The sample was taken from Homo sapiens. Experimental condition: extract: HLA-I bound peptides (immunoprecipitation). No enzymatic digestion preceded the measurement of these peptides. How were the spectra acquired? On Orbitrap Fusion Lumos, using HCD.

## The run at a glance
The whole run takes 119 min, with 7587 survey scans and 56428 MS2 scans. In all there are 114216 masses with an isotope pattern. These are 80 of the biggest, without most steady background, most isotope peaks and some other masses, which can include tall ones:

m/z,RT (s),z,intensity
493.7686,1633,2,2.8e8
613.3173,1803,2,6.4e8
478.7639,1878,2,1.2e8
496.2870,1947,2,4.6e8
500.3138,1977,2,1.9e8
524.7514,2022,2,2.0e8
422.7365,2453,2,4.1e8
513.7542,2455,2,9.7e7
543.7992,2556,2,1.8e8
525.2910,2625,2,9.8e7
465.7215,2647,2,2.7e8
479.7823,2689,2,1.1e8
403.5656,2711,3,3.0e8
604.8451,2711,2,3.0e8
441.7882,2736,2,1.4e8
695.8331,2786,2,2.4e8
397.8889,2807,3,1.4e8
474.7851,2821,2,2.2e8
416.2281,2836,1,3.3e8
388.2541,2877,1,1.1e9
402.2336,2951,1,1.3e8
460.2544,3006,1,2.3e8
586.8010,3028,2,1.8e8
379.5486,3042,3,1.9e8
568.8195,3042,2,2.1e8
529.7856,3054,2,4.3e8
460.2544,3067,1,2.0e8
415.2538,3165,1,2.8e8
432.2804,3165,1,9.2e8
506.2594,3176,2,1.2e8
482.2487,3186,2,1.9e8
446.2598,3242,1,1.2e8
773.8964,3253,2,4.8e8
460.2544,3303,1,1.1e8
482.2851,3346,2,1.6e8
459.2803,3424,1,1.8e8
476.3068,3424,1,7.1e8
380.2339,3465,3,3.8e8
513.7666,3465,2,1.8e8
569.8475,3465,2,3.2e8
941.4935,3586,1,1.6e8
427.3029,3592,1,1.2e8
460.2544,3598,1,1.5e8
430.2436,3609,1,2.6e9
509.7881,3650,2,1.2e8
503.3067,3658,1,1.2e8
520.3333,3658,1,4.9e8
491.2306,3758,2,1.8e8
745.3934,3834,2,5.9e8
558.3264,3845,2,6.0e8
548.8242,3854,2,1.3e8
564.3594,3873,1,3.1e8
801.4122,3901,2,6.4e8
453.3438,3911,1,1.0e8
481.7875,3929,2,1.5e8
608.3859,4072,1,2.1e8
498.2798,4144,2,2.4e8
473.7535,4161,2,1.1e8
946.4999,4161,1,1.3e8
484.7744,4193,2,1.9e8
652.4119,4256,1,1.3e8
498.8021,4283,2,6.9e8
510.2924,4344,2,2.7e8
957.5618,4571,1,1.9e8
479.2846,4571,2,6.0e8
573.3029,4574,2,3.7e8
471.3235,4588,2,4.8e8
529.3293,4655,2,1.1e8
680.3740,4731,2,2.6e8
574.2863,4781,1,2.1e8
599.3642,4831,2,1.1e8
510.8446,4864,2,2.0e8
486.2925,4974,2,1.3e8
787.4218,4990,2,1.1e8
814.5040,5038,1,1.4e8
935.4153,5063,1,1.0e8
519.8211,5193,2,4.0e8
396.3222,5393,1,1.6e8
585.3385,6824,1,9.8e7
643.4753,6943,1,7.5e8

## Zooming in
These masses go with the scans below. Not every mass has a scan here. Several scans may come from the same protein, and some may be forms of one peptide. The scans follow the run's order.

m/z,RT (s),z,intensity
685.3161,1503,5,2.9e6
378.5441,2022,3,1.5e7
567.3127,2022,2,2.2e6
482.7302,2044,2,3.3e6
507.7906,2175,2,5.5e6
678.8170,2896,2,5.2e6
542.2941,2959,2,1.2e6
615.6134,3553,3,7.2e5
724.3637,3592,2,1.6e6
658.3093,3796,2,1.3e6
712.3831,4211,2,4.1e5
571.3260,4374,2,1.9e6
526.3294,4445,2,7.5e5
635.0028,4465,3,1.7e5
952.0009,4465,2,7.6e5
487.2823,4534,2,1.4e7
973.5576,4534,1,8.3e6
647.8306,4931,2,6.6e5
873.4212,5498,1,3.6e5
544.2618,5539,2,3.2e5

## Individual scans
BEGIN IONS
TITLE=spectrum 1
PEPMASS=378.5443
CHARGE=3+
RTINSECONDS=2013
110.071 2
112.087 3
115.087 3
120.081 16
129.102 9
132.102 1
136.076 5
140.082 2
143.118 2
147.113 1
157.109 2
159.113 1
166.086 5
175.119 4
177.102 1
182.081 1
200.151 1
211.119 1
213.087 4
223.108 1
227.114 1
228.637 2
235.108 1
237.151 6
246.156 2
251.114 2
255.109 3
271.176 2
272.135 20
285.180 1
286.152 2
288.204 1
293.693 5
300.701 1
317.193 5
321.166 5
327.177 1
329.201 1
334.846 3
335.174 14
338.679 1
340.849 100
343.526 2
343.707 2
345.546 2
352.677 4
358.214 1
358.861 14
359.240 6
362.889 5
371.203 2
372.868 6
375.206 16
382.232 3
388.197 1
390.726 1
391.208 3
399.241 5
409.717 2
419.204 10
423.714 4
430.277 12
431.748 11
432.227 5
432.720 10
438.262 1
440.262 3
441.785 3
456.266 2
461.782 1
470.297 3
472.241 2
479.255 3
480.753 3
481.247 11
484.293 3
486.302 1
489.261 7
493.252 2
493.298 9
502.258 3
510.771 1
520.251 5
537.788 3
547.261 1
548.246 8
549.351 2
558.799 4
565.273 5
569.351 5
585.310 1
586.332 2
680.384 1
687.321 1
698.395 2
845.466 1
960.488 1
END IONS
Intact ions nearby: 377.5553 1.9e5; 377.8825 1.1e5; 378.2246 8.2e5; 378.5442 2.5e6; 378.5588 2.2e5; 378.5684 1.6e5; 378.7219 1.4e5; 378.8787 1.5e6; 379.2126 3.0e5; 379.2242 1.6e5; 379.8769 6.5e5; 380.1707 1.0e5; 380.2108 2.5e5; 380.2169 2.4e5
Interpretation: RDFERAARL, 99%
Protein: Tetratricopeptide repeat protein 36 (TTC36, A6NLP5)
Fragment annotation: 112.087 (imm(R-NH3)), 120.081 (imm(F)), 132.102 (y1), 255.109 (b2-NH3), 271.176 (y2-NH3), 272.135 (b2), 285.180 (y5-NH3 2+), 288.204 (y2), 293.693 (y5 2+), 352.677 (b5 2+), 358.214 (y6 2+), 359.240 (y3), 372.868 (p-NH3 3+), 388.197 (b6 2+), 391.208 (a3), 419.204 (b3), 423.714 (b7 2+), 430.277 (y4), 431.748 (y7 2+), 480.753 (y8-NH3 2+), 489.261 (y8 2+), 493.252 (b8-NH3 2+), 520.251 (a4), 548.246 (b4), 569.351 (y5-NH3), 687.321 (b5-NH3), 698.395 (y6-NH3), 845.466 (y7-NH3), 960.488 (y8-NH3)

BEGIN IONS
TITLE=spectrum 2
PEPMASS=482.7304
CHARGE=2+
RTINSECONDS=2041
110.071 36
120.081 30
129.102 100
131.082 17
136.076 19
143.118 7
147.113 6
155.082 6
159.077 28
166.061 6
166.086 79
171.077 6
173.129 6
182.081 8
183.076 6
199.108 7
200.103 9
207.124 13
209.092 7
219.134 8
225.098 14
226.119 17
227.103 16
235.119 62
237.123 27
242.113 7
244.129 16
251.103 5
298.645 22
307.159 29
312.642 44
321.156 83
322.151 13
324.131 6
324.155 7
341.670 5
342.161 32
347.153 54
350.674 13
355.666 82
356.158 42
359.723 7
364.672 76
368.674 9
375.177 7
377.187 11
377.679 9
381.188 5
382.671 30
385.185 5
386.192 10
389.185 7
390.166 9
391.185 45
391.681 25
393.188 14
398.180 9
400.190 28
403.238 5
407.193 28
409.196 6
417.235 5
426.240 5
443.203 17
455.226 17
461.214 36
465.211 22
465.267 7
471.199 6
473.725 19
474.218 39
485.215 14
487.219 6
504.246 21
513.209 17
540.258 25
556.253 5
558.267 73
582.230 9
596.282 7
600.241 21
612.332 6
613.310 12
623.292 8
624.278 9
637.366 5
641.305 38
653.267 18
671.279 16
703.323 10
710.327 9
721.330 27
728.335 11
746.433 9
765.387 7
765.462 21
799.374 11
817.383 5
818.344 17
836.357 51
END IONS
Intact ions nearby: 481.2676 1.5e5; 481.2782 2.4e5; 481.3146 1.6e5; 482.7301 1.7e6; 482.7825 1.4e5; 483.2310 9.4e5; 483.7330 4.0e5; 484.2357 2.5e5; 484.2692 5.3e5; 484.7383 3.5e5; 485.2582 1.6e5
Interpretation: KDYPHSAF, 99%
Protein: NGFI-A-binding protein 1 (NAB1, Q13506)
Fragment annotation: 110.071 (imm(H)), 120.081 (imm(F)), 131.082 (int SA-CO), 136.076 (imm(Y)), 159.077 (int SA), 166.086 (y1), 207.124 (int PH-CO), 225.098 (int HS), 226.119 (b2-H2O), 227.103 (b2-NH3), 235.119 (int PH), 237.123 (y2), 244.129 (b2), 312.642 (b5-NH3 2+), 321.156 (b5 2+), 322.151 (int PHS), 324.155 (y3), 355.666 (b6-H2O 2+), 356.158 (b6-NH3 2+), 364.672 (b6 2+), 389.185 (b3-H2O), 390.166 (b3-NH3), 391.185 (b7-H2O 2+), 391.681 (b7-NH3 2+), 393.188 (int PHSA), 398.180 (int YPH), 400.190 (b7 2+), 407.193 (b3), 443.203 (y4-H2O), 461.214 (y4), 473.725 (p-H2O 2+), 474.218 (p-NH3 2+), 485.215 (int YPHS), 487.219 (b4-NH3), 504.246 (b4), 513.209 (int DYPH), 540.258 (y5-H2O), 558.267 (y5), 613.310 (a5), 623.292 (b5-H2O), 624.278 (b5-NH3), 641.305 (b5), 703.323 (y6-H2O), 710.327 (b6-H2O), 721.330 (y6), 728.335 (b6), 799.374 (b7), 818.344 (y7-H2O), 836.357 (y7)

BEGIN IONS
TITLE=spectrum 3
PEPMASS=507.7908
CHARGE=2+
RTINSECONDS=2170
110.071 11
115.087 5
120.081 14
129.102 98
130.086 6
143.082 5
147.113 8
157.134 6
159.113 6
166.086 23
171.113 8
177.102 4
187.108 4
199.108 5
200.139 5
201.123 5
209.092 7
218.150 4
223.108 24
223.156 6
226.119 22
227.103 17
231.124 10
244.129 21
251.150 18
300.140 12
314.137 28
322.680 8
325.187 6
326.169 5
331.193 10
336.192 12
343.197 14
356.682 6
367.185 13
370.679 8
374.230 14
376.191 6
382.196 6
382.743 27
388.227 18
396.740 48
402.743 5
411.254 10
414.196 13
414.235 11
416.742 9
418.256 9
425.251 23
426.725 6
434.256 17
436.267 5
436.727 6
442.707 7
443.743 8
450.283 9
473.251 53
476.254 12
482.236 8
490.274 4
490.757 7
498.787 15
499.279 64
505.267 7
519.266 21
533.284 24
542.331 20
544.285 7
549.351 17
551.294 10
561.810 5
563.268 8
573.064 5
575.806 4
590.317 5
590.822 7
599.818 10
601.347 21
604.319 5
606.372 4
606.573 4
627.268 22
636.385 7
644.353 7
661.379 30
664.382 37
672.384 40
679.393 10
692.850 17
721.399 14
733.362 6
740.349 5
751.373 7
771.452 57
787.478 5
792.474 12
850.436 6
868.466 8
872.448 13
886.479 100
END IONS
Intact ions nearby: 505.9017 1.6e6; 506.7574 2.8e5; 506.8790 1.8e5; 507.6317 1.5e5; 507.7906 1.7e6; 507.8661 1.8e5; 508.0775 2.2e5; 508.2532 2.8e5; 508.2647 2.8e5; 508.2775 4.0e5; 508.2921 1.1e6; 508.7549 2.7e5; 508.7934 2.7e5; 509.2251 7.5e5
Interpretation: KDVAKHLGF, 99%
Protein: Ketohexokinase (KHK, P50053)
Fragment annotation: 110.071 (imm(H)), 120.081 (imm(F)), 166.086 (y1), 171.113 (int VA), 199.108 (b4-NH3 2+), 200.139 (int AK), 223.108 (y2), 223.156 (int HL-CO), 226.119 (b2-H2O), 227.103 (b2-NH3), 244.129 (b2), 251.150 (int HL), 325.187 (b3-H2O), 326.169 (b3-NH3), 331.193 (b6-H2O 2+), 336.192 (y3), 343.197 (b3), 388.227 (b7-NH3 2+), 396.740 (b7 2+), 414.235 (b4), 416.742 (b8-NH3 2+), 425.251 (b8 2+), 436.267 (int VAKH), 443.743 (y8 2+), 450.283 (int AKHL), 473.251 (y4), 498.787 (p-H2O 2+), 499.279 (p-NH3 2+), 542.331 (b5), 601.347 (y5), 661.379 (b6-H2O), 672.384 (y6), 679.393 (b6), 771.452 (y7), 792.474 (b7), 868.466 (y8-H2O), 886.479 (y8)

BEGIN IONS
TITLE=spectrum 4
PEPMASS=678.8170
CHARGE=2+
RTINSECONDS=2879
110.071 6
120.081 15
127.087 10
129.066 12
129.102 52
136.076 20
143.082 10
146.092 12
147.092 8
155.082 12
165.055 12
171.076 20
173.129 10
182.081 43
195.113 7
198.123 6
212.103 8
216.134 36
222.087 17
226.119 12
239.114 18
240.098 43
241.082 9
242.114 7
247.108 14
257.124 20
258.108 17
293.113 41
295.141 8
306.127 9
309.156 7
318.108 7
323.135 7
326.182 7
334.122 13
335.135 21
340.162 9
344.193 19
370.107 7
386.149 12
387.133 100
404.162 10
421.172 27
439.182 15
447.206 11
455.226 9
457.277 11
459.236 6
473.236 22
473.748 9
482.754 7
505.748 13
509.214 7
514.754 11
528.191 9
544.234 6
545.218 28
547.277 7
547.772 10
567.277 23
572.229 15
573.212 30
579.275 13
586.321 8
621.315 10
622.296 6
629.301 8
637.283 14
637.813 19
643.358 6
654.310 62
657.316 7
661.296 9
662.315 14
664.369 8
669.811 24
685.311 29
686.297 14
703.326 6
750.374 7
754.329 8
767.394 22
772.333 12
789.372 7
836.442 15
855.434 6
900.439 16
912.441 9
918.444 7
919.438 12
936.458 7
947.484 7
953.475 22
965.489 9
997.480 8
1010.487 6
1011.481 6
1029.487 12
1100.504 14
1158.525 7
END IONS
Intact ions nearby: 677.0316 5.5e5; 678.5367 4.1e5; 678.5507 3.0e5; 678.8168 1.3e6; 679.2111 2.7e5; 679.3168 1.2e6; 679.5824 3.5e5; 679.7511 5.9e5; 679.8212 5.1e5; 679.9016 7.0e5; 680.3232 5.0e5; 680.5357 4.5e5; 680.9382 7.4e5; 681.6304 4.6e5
Interpretation: QQM[Oxidation]WISKQEY, 99%
Protein: Actin, cytoplasmic 1 (ACTB, P60709) (or a close relative)
Fragment annotation: 136.076 (imm(Y)), 182.081 (y1), 198.123 (int SK-H2O), 216.134 (int SK), 239.114 (b2-H2O), 240.098 (b2-NH3), 257.124 (b2), 258.108 (int QE), 293.113 (y2-H2O), 306.127 (int M[Oxidation]W-CO), 326.182 (int SKQ-H2O), 334.122 (int M[Oxidation]W), 340.162 (b3-CH4SO), 344.193 (int SKQ), 386.149 (b3-H2O), 387.133 (b3-NH3), 404.162 (b3), 421.172 (y3-H2O), 439.182 (y3), 447.206 (int M[Oxidation]WI), 457.277 (int ISKQ), 473.236 (int SKQE), 514.754 (b8-H2O 2+), 567.277 (y4), 572.229 (b4-H2O), 573.212 (b4-NH3), 579.275 (b9-H2O 2+), 637.283 (y5-NH3), 654.310 (y5), 669.811 (p-H2O 2+), 685.311 (b5-H2O), 686.297 (b5-NH3), 703.326 (b5), 750.374 (y6-NH3), 767.394 (y6), 900.439 (b7-H2O), 918.444 (b7), 953.475 (y7), 1029.487 (b8-NH3), 1100.504 (y8), 1158.525 (b9-NH3)

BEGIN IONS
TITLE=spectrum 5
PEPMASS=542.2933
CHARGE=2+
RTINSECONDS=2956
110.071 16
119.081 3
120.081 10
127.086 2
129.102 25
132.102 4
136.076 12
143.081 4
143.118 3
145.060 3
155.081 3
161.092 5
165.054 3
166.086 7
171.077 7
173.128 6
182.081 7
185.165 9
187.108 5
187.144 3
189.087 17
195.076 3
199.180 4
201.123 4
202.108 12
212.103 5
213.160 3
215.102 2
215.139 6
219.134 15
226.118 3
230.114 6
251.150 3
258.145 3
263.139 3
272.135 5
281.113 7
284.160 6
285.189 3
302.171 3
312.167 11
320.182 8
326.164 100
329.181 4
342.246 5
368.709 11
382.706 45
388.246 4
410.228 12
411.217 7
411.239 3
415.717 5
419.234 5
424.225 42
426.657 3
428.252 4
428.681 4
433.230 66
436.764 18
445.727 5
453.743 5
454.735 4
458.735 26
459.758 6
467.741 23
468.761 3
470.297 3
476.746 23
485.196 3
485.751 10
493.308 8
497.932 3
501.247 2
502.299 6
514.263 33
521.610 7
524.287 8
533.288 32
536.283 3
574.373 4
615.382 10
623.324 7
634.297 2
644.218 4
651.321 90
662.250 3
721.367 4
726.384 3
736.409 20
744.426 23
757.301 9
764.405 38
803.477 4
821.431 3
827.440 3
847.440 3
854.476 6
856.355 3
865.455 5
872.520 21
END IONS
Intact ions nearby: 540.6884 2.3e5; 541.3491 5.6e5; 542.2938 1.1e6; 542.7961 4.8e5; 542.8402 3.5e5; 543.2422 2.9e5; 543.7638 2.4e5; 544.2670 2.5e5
Interpretation: RDIEHLTSL, 99%
Protein: Autotaxin (ENPP2, Q13822)
Fragment annotation: 110.071 (imm(H)), 132.102 (y1), 161.092 (int TS-CO), 171.077 (int TS-H2O), 187.144 (int LT-CO), 189.087 (int TS), 201.123 (y2-H2O), 215.139 (int LT), 219.134 (y2), 251.150 (int HL), 272.135 (b2), 302.171 (y3-H2O), 320.182 (y3), 326.164 (b5 2+), 382.706 (b6 2+), 424.225 (b7-H2O 2+), 433.230 (b7 2+), 467.741 (b8-H2O 2+), 476.746 (b8 2+), 514.263 (b4), 533.288 (p-H2O 2+), 623.324 (a5), 634.297 (b5-NH3), 651.321 (b5), 736.409 (a6), 764.405 (b6), 847.440 (b7-H2O), 865.455 (b7)

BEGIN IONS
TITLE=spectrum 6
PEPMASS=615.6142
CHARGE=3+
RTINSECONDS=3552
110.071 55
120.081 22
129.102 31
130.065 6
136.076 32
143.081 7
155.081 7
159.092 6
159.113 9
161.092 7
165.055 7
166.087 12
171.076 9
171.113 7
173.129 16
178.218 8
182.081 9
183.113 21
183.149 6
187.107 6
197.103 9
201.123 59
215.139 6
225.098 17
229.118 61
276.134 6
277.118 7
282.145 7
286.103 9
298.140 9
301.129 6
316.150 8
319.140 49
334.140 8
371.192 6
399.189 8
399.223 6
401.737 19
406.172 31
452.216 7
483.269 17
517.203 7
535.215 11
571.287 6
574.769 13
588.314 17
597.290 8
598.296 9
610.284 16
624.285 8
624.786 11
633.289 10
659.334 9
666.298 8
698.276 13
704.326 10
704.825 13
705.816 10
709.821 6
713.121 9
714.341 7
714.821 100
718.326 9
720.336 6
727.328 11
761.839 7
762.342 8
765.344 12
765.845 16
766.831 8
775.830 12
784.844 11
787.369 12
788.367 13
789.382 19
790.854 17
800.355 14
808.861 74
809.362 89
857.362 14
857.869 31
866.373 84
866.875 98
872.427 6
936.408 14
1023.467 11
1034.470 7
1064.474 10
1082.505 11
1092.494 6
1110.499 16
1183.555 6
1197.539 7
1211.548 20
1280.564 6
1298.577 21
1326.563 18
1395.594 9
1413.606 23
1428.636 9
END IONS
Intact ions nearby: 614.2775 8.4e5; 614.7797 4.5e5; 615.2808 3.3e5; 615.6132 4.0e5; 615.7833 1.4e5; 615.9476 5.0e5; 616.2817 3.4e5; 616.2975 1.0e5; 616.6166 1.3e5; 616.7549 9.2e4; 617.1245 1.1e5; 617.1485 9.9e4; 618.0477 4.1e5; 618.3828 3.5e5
Interpretation: IDSTPYRQWYESHY, 99%
Protein: Small ribosomal subunit protein eS8 (RPS8, P62241)
Fragment annotation: 110.071 (imm(H)), 136.076 (imm(Y)), 159.092 (imm(W)), 182.081 (y1), 197.103 (int SH-CO), 201.123 (a2), 225.098 (int SH), 229.118 (b2), 298.140 (b3-H2O), 301.129 (y2-H2O), 316.150 (b3), 319.140 (y2), 399.189 (b4-H2O), 406.172 (y3), 517.203 (y4-H2O), 535.215 (y4), 666.298 (y9 2+), 698.276 (y5), 705.816 (y10-H2O 2+), 714.821 (y10 2+), 720.336 (b11 2+), 765.344 (y11 2+), 765.845 (y11 2+ isotope), 808.861 (y12 2+), 809.362 (y12 2+ isotope), 857.362 (y13-H2O 2+), 857.869 (y13-NH3 2+), 866.373 (y13 2+), 866.875 (y13 2+ isotope), 1428.636 (y10)

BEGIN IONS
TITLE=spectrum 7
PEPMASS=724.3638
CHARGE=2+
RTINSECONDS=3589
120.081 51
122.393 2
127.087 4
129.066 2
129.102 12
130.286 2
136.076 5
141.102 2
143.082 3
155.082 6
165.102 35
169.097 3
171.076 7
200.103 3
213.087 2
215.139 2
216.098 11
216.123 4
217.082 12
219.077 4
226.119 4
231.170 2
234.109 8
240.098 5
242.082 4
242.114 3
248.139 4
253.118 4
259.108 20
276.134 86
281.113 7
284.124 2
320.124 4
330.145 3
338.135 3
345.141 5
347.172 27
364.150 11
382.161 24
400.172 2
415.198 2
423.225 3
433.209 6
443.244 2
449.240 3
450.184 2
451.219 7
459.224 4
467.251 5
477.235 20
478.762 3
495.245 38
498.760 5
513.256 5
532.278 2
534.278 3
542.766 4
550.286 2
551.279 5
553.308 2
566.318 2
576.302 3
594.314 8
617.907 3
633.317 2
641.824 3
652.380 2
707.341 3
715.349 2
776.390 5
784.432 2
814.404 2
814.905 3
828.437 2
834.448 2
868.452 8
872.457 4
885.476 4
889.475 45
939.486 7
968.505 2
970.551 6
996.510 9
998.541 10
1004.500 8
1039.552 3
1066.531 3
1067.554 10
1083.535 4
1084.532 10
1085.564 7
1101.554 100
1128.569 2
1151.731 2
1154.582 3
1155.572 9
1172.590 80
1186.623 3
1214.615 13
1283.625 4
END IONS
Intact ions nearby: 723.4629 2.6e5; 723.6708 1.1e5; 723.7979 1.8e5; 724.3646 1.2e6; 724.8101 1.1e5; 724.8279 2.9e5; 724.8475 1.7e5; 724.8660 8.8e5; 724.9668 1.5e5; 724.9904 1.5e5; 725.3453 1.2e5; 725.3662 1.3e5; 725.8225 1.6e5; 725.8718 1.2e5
Interpretation: FQAPDLRGISEQS, 99%
Protein: Alpha-2-antiplasmin (SERPINF2, P08697)
Fragment annotation: 120.081 (imm(F)), 141.102 (int AP-CO), 169.097 (int AP), 200.103 (int QA), 213.087 (int PD), 216.098 (y2-H2O), 217.082 (y2-NH3), 234.109 (y2), 248.139 (a2), 259.108 (b2-NH3), 276.134 (b2), 284.124 (int APD), 330.145 (b3-NH3), 345.141 (y3-H2O), 347.172 (b3), 450.184 (y4), 542.766 (y10-NH3 2+), 551.279 (y10 2+), 641.824 (y12-H2O 2+), 652.380 (int PDLRGI), 776.390 (y7), 828.437 (b7), 889.475 (y8), 970.551 (a9), 998.541 (b9), 1004.500 (y9), 1067.554 (b10-H2O), 1083.535 (y10-H2O), 1084.532 (y10-NH3), 1085.564 (b10), 1101.554 (y10), 1154.582 (y11-H2O), 1155.572 (y11-NH3), 1172.590 (y11), 1186.623 (a11), 1214.615 (b11), 1283.625 (y12-NH3)

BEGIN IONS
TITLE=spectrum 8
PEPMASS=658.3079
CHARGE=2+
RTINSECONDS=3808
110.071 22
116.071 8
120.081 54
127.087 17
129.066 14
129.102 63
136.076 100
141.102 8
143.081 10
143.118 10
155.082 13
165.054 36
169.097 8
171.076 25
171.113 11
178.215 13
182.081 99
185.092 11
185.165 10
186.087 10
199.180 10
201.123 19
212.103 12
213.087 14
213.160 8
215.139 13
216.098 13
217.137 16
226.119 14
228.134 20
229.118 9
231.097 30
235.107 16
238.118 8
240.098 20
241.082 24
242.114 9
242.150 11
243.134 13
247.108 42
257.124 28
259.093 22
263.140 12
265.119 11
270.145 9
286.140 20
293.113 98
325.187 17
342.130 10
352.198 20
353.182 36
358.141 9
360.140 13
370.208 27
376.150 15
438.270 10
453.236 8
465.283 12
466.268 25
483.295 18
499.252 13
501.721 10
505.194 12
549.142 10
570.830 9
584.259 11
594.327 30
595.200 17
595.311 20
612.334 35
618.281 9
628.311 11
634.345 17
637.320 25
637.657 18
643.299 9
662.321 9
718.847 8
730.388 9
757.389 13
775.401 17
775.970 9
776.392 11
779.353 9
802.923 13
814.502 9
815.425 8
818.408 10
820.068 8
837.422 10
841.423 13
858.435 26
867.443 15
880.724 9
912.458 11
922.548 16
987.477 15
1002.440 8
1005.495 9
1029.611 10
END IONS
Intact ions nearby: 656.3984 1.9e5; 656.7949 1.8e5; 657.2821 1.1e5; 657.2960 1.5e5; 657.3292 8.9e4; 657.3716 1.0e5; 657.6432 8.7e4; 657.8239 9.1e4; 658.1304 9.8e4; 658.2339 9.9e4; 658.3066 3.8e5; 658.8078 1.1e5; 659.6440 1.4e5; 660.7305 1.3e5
Interpretation: QQIIEYTEEY, 99%
Protein: Cytochrome P450 4V2 (CYP4V2, Q6ZWL3)
Fragment annotation: 136.076 (imm(Y)), 182.081 (y1), 240.098 (b2-NH3), 257.124 (b2), 293.113 (y2-H2O), 342.130 (int TEE-H2O), 352.198 (b3-H2O), 353.182 (b3-NH3), 360.140 (int TEE), 370.208 (b3), 465.283 (b4-H2O), 466.268 (b4-NH3), 483.295 (b4), 594.327 (b5-H2O), 595.311 (b5-NH3), 612.334 (b5), 757.389 (b6-H2O), 775.401 (b6), 858.435 (b7-H2O), 987.477 (b8-H2O), 1005.495 (b8)

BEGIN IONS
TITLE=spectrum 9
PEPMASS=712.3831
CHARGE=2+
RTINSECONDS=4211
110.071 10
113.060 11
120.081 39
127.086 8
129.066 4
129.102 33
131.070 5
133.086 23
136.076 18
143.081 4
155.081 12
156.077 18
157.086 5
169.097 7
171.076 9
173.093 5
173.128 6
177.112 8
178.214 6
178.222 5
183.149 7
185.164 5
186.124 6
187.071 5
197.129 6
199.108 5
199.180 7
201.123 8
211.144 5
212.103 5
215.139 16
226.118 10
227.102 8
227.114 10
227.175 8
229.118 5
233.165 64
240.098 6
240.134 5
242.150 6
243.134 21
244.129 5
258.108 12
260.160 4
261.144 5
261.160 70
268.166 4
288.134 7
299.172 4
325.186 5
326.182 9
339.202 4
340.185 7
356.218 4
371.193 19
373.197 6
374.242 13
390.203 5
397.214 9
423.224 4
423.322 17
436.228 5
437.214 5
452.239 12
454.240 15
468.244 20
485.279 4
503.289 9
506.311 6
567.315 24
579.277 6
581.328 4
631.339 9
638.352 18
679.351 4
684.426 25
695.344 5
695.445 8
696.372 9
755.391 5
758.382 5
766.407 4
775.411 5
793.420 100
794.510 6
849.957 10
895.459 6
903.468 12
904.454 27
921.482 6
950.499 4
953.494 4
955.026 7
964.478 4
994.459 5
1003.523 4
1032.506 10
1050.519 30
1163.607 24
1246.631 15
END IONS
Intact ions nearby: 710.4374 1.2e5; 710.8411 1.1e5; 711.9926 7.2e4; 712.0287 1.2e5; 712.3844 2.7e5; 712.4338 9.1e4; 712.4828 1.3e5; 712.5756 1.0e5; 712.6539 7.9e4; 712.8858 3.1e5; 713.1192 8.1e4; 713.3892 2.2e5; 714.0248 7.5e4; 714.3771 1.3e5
Interpretation: FLLEQPEIQVAH, 99%
Protein: Alpha-2-antiplasmin (SERPINF2, P08697)
Fragment annotation: 110.071 (imm(H)), 120.081 (imm(F)), 156.077 (y1), 199.108 (int PE-CO), 199.180 (int LL-CO), 215.139 (int LE-CO), 226.118 (int QP), 227.102 (int PE), 227.114 (y2), 227.175 (int LL), 233.165 (a2), 240.098 (int EQ-H2O), 242.150 (int IQ), 243.134 (int LE), 258.108 (int EQ), 261.160 (b2), 299.172 (int QVA), 326.182 (y3), 340.185 (int PEI), 356.218 (int LLE), 371.193 (int LEQ), 374.242 (b3), 397.214 (y7 2+), 436.228 (y4-H2O), 437.214 (y4-NH3), 452.239 (y8-H2O 2+), 454.240 (y4), 468.244 (int LEQP), 485.279 (b4-H2O), 503.289 (b4), 567.315 (int PEIQV), 631.339 (b5), 638.352 (int PEIQVA), 696.372 (y6), 775.411 (y7-H2O), 793.420 (y7), 903.468 (y8-H2O), 904.454 (y8-NH3), 921.482 (y8), 953.494 (b8-NH3), 1032.506 (y9-H2O), 1050.519 (y9), 1163.607 (y10)

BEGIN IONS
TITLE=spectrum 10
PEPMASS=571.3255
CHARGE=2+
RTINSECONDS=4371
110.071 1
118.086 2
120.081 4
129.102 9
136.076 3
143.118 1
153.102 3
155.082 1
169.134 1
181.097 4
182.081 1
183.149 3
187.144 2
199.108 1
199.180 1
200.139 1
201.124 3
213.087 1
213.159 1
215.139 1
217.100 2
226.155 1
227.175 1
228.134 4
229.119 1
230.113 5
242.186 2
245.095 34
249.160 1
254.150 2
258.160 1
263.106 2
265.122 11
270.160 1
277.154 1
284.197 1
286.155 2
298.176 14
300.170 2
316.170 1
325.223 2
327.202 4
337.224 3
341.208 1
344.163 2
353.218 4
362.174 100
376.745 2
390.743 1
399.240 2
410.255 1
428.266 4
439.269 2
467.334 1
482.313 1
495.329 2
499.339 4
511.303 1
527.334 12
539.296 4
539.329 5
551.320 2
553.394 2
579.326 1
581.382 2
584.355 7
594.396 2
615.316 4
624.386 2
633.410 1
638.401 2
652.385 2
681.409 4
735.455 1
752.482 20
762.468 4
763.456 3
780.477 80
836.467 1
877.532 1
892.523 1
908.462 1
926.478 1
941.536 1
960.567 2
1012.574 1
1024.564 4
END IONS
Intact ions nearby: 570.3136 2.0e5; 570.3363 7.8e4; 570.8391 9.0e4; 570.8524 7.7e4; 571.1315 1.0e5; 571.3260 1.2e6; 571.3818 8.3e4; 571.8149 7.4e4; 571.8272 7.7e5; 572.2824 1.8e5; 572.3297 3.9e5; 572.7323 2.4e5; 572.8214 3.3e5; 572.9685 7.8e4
Interpretation: KLWVGPVPM[Oxidation]V, 99%
Protein: Cytochrome P450 4V2 (CYP4V2, Q6ZWL3)
Fragment annotation: 118.086 (y1), 155.082 (int GP), 201.124 (y2-CH4SO), 217.100 (int PM[Oxidation]-CO), 242.186 (b2), 245.095 (int PM[Oxidation]), 254.150 (int VGP), 258.160 (int WV-CO), 265.122 (y2), 286.155 (int WV), 298.176 (y3-CH4SO), 300.170 (int LW), 341.208 (b6 2+), 344.163 (y3-H2O), 353.218 (int VGPV), 362.174 (y3), 390.743 (b7 2+), 399.240 (int LWV), 410.255 (b3-H2O), 428.266 (b3), 439.269 (b8 2+), 499.339 (a4), 527.334 (b4), 539.329 (p-CH4SO 2+), 551.320 (y6-CH4SO), 584.355 (b5), 615.316 (y6), 681.409 (b6), 752.482 (a7), 762.468 (b7-H2O), 763.456 (b7-NH3), 780.477 (b7), 836.467 (y8-CH4SO), 877.532 (b8), 960.567 (b9-CH4SO), 1024.564 (b9)

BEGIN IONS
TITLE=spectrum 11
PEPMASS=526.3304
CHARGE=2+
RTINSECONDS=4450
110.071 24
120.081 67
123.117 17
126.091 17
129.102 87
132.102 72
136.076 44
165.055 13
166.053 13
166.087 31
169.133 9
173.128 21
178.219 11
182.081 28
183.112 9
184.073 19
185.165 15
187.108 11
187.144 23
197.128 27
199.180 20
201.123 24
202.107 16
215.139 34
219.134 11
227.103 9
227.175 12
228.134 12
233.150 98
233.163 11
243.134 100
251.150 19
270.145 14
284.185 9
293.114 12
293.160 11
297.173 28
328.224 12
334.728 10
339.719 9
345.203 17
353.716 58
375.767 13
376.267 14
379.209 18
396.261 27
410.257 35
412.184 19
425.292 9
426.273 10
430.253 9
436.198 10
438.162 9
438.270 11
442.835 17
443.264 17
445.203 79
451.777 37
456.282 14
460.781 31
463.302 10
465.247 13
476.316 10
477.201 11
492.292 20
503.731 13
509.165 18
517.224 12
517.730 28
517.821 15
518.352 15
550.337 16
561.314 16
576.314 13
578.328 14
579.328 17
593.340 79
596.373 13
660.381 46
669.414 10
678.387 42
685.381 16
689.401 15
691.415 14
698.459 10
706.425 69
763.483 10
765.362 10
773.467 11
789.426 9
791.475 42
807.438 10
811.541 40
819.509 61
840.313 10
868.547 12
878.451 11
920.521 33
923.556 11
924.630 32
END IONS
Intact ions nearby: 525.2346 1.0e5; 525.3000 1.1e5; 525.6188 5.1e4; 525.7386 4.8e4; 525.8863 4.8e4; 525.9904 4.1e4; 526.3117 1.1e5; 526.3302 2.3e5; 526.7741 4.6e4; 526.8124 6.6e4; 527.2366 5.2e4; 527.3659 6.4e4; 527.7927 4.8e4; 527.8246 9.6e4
Interpretation: KDLVHLLTL, 99%
Protein: RAS guanyl-releasing protein 1 (RASGRP1, O95267)
Fragment annotation: 110.071 (imm(H)), 132.102 (y1), 215.139 (y2-H2O), 227.103 (b2-NH3), 233.150 (y2), 297.173 (b5 2+), 328.224 (y3-H2O), 345.203 (b6-NH3 2+), 353.716 (b6 2+), 410.257 (b7 2+), 438.270 (b4-H2O), 451.777 (b8-H2O 2+), 456.282 (b4), 460.781 (b8 2+), 463.302 (int LVHL), 465.247 (int DLVH), 517.821 (p-NH3 2+), 576.314 (b5-NH3), 593.340 (b5), 596.373 (y5), 689.401 (b6-NH3), 706.425 (b6), 819.509 (b7), 923.556 (y8)

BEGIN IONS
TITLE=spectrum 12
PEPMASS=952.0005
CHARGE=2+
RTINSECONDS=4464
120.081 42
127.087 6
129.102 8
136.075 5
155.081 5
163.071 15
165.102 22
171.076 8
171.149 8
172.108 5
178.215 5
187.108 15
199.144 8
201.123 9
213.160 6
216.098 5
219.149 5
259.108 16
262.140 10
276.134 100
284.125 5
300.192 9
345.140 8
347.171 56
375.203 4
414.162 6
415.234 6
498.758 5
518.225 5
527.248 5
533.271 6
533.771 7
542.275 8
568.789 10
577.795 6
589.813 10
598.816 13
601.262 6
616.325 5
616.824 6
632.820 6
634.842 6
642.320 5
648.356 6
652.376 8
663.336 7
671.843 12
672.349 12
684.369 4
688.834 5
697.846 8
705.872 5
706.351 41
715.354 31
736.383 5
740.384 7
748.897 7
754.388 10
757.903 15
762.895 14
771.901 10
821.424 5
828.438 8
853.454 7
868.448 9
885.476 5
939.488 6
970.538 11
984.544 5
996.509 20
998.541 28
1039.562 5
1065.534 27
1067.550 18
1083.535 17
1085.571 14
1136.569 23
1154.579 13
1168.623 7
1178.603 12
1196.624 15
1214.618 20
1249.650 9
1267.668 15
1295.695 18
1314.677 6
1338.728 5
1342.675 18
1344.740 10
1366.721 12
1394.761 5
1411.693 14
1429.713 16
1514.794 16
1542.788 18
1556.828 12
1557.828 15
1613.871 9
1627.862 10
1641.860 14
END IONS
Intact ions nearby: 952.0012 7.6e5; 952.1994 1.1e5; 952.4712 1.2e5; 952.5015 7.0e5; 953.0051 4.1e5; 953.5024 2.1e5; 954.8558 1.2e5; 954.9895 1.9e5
Compared with scan 7, this peptide measures about 455.27 Da heavier. Shared peaks include scan 7's b2, b3, b7, b9, b10 and b11. Moved by the same mass: scan 7's y8 to 1344.740 (y13 here), y10 to 1556.828 (y15 here), y11 to 1627.862 (y16 here).
Interpretation: FQAPDLRGISEQSLVVSG, 99%
Protein: Alpha-2-antiplasmin (SERPINF2, P08697)
Fragment annotation: 120.081 (imm(F)), 163.071 (y2), 171.149 (int VV-CO), 187.108 (int VS), 199.144 (int VV), 201.123 (int IS), 213.160 (int LV), 216.098 (int QS), 259.108 (b2-NH3), 262.140 (y3), 276.134 (b2), 284.125 (int APD), 300.192 (int SLV), 345.140 (int SEQ), 347.171 (b3), 652.376 (int PDLRGI), 671.843 (b12 2+), 672.349 (y7-NH3), 706.351 (b13-H2O 2+), 715.354 (b13 2+), 762.895 (b14-H2O 2+), 771.901 (b14 2+), 821.424 (b15 2+), 828.438 (b7), 998.541 (b9), 1085.571 (b10), 1214.618 (b11), 1314.677 (a12), 1342.675 (b12), 1344.740 (y13), 1411.693 (b13-H2O), 1429.713 (b13), 1514.794 (a14), 1542.788 (b14), 1556.828 (y15), 1557.828 (y15 isotope), 1613.871 (a15), 1627.862 (y16), 1641.860 (b15)

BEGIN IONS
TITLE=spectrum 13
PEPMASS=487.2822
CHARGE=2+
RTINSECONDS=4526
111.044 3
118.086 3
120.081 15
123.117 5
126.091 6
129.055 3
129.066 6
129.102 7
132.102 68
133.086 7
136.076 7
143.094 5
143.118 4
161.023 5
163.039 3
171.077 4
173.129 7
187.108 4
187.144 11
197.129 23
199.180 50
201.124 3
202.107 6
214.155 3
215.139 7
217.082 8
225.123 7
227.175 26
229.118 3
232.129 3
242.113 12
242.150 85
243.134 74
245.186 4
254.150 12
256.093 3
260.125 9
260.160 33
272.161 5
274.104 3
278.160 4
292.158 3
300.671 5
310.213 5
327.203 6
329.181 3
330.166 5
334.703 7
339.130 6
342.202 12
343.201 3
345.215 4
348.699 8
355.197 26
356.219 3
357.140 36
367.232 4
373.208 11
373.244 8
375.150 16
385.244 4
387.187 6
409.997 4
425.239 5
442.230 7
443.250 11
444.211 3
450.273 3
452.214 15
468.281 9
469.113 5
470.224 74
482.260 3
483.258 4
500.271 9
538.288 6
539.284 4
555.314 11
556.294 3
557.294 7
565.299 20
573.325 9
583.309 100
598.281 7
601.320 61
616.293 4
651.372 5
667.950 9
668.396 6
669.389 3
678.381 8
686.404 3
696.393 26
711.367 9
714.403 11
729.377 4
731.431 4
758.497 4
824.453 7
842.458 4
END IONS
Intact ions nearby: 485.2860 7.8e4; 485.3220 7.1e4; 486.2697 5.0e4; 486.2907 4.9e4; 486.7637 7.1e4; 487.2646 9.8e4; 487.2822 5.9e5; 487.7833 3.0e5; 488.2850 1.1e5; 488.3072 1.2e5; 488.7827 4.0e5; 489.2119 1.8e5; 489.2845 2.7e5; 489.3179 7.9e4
Interpretation: ILDTGTIQL, 99%
Protein: N-acetyltransferase 8 (NAT8, Q9UHE5)
Fragment annotation: 132.102 (y1), 187.144 (int TI-CO), 197.129 (int TI-H2O), 199.180 (a2), 201.124 (int LD-CO), 215.139 (int TI), 217.082 (int DT), 227.175 (b2), 229.118 (int LD), 242.113 (int TGT-H2O), 242.150 (y2-H2O), 243.134 (y2-NH3), 254.150 (int GTI-H2O), 256.093 (int DTG-H2O), 260.125 (int TGT), 260.160 (y2), 272.161 (int GTI), 274.104 (int DTG), 330.166 (int LDT), 342.202 (b3), 356.219 (y3-NH3), 373.208 (int TGTI), 373.244 (y3), 375.150 (int DTGT), 387.187 (int LDTG), 425.239 (b4-H2O), 443.250 (b4), 482.260 (b5-H2O), 500.271 (b5), 573.325 (a6), 583.309 (b6-H2O), 601.320 (b6), 686.404 (a7), 696.393 (b7-H2O), 714.403 (b7), 729.377 (y7-H2O), 824.453 (b8-H2O), 842.458 (b8)

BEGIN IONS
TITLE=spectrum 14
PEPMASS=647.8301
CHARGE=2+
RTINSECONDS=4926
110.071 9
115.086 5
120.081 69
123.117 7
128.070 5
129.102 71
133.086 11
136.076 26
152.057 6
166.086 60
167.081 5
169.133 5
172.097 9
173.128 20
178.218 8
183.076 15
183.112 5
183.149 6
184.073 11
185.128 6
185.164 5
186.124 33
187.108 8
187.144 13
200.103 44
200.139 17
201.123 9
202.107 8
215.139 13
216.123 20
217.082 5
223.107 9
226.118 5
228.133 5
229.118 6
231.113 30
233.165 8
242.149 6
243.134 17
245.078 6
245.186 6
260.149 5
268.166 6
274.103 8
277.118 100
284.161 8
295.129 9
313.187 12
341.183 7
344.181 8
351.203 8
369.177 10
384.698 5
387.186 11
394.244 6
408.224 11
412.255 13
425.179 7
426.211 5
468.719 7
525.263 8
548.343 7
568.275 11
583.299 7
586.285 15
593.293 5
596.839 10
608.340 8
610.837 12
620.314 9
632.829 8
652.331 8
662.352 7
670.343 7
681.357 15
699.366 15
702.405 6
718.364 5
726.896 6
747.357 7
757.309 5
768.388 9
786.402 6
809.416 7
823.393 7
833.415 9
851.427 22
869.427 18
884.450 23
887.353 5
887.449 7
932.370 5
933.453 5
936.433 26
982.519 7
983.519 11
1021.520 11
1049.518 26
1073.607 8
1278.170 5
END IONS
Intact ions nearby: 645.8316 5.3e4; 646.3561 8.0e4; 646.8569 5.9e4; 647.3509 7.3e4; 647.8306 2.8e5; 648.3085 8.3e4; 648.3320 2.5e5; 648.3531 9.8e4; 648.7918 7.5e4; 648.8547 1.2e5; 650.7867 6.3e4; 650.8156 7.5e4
Interpretation: AQIDGTLSTIEF, 99%
Protein: Charged multivesicular body protein 4b (CHMP4B, Q9H444) (or a close relative)
Fragment annotation: 120.081 (imm(F)), 166.086 (y1), 183.076 (b2-NH3), 200.103 (b2), 274.103 (int DGT), 277.118 (y2-H2O), 295.129 (y2), 313.187 (b3), 344.181 (int TIE), 387.186 (int IDGT), 568.275 (b6-H2O), 586.285 (b6), 681.357 (b7-H2O), 699.366 (b7), 768.388 (b8-H2O), 786.402 (b8), 887.449 (b9), 982.519 (b10-H2O)

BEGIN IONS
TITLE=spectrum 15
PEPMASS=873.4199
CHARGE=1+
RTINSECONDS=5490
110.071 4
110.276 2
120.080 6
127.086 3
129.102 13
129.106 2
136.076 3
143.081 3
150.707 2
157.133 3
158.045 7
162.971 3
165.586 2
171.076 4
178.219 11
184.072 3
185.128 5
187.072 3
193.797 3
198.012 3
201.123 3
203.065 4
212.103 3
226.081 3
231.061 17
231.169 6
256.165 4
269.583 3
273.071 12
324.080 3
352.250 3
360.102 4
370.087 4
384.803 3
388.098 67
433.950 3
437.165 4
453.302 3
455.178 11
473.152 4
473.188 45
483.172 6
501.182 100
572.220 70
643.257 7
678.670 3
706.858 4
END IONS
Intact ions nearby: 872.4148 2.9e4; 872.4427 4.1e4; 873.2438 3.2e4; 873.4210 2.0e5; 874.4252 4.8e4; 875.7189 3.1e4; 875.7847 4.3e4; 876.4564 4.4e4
Interpretation: [Acetyl]-DDDIAALV, 99%
Protein: Actin, cytoplasmic 1 (ACTB, P60709)
Fragment annotation: 143.081 (int AA), 157.133 (int IA-CO), 158.045 (b1), 185.128 (int IA), 203.065 (int DD-CO), 231.061 (int DD), 231.169 (y2), 256.165 (int IAA), 273.071 (b2), 360.102 (a3), 388.098 (b3), 473.188 (a4), 483.172 (b4-H2O), 501.182 (b4), 572.220 (b5), 643.257 (b6)

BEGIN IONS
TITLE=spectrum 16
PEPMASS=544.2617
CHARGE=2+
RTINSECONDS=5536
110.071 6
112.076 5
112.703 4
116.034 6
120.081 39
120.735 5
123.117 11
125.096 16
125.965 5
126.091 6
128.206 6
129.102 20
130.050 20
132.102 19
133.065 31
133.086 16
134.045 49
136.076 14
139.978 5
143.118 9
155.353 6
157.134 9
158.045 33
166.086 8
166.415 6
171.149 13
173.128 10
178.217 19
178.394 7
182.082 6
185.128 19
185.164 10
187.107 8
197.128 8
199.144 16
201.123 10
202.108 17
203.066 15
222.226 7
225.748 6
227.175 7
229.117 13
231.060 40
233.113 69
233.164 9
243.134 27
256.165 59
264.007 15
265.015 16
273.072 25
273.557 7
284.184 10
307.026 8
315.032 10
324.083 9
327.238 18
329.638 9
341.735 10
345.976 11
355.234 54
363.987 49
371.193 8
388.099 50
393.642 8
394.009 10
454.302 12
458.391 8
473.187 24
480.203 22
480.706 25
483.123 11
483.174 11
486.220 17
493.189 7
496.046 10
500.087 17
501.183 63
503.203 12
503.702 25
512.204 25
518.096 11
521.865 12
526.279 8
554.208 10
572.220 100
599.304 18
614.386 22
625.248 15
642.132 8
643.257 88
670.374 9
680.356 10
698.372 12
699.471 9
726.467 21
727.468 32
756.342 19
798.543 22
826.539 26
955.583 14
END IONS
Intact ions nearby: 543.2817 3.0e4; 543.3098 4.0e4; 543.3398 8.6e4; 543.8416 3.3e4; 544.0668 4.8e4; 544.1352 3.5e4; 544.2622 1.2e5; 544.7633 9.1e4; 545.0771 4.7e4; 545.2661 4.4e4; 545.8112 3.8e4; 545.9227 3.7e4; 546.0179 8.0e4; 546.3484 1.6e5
Compared with scan 15, the neutral mass is about 214.10 Da heavier. Recurring here: that scan's b1, b2, b3, b4, b5 and b6.
Interpretation: [Acetyl]-DDDIAALVVD, 99%
Protein: Actin, cytoplasmic 1 (ACTB, P60709)
Fragment annotation: 116.034 (y1-H2O), 130.050 (a1), 134.045 (y1), 158.045 (b1), 233.113 (y2), 256.165 (int IAA), 273.072 (b2), 355.234 (int AALV), 371.193 (int DIAA), 388.099 (b3), 473.187 (a4), 483.174 (b4-H2O), 501.183 (b4), 554.208 (b5-H2O), 572.220 (b5), 625.248 (b6-H2O), 643.257 (b6), 756.342 (b7)

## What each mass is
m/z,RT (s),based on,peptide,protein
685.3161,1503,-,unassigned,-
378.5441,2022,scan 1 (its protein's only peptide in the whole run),RDFERAARL,TTC36 (rests on one peptide)
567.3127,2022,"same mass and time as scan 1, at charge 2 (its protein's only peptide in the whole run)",RDFERAARL,TTC36 (rests on one peptide)
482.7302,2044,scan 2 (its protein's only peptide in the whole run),KDYPHSAF,NAB1 (rests on one peptide)
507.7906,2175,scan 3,KDVAKHLGF,KHK
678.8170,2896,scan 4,QQM[Oxidation]WISKQEY,ACTB (or a close relative)
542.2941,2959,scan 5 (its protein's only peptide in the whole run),RDIEHLTSL,ENPP2 (rests on one peptide)
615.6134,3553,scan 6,IDSTPYRQWYESHY,RPS8
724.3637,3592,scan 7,FQAPDLRGISEQS,SERPINF2
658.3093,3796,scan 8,QQIIEYTEEY,CYP4V2
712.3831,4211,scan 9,FLLEQPEIQVAH,SERPINF2
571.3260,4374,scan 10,KLWVGPVPM[Oxidation]V,CYP4V2
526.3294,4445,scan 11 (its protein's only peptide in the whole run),KDLVHLLTL,RASGRP1 (rests on one peptide)
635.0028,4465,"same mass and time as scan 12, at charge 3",FQAPDLRGISEQSLVVSG,SERPINF2
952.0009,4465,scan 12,FQAPDLRGISEQSLVVSG,SERPINF2
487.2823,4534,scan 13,ILDTGTIQL,NAT8
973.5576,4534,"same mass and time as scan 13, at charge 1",ILDTGTIQL,NAT8
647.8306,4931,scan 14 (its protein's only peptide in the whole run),AQIDGTLSTIEF,CHMP4B (or a close relative) (rests on one peptide)
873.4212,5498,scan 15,[Acetyl]-DDDIAALV,ACTB
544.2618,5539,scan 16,[Acetyl]-DDDIAALVVD,ACTB

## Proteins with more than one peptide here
- Scans 4, 15 and 16: 3 peptides of Actin, cytoplasmic 1 (ACTB, P60709). These scans cover residues 2-11 and 353-362 of its 375 residues. 1 of the peptides could also come from a close relative.
- Scans 7, 9 and 12: 3 peptides of Alpha-2-antiplasmin (SERPINF2, P08697). These scans cover residues 278-289 and 360-377 of its 491 residues.
- Scans 8 and 10: 2 peptides of Cytochrome P450 4V2 (CYP4V2, Q6ZWL3). These scans cover residues 75-84 and 91-100 of its 525 residues.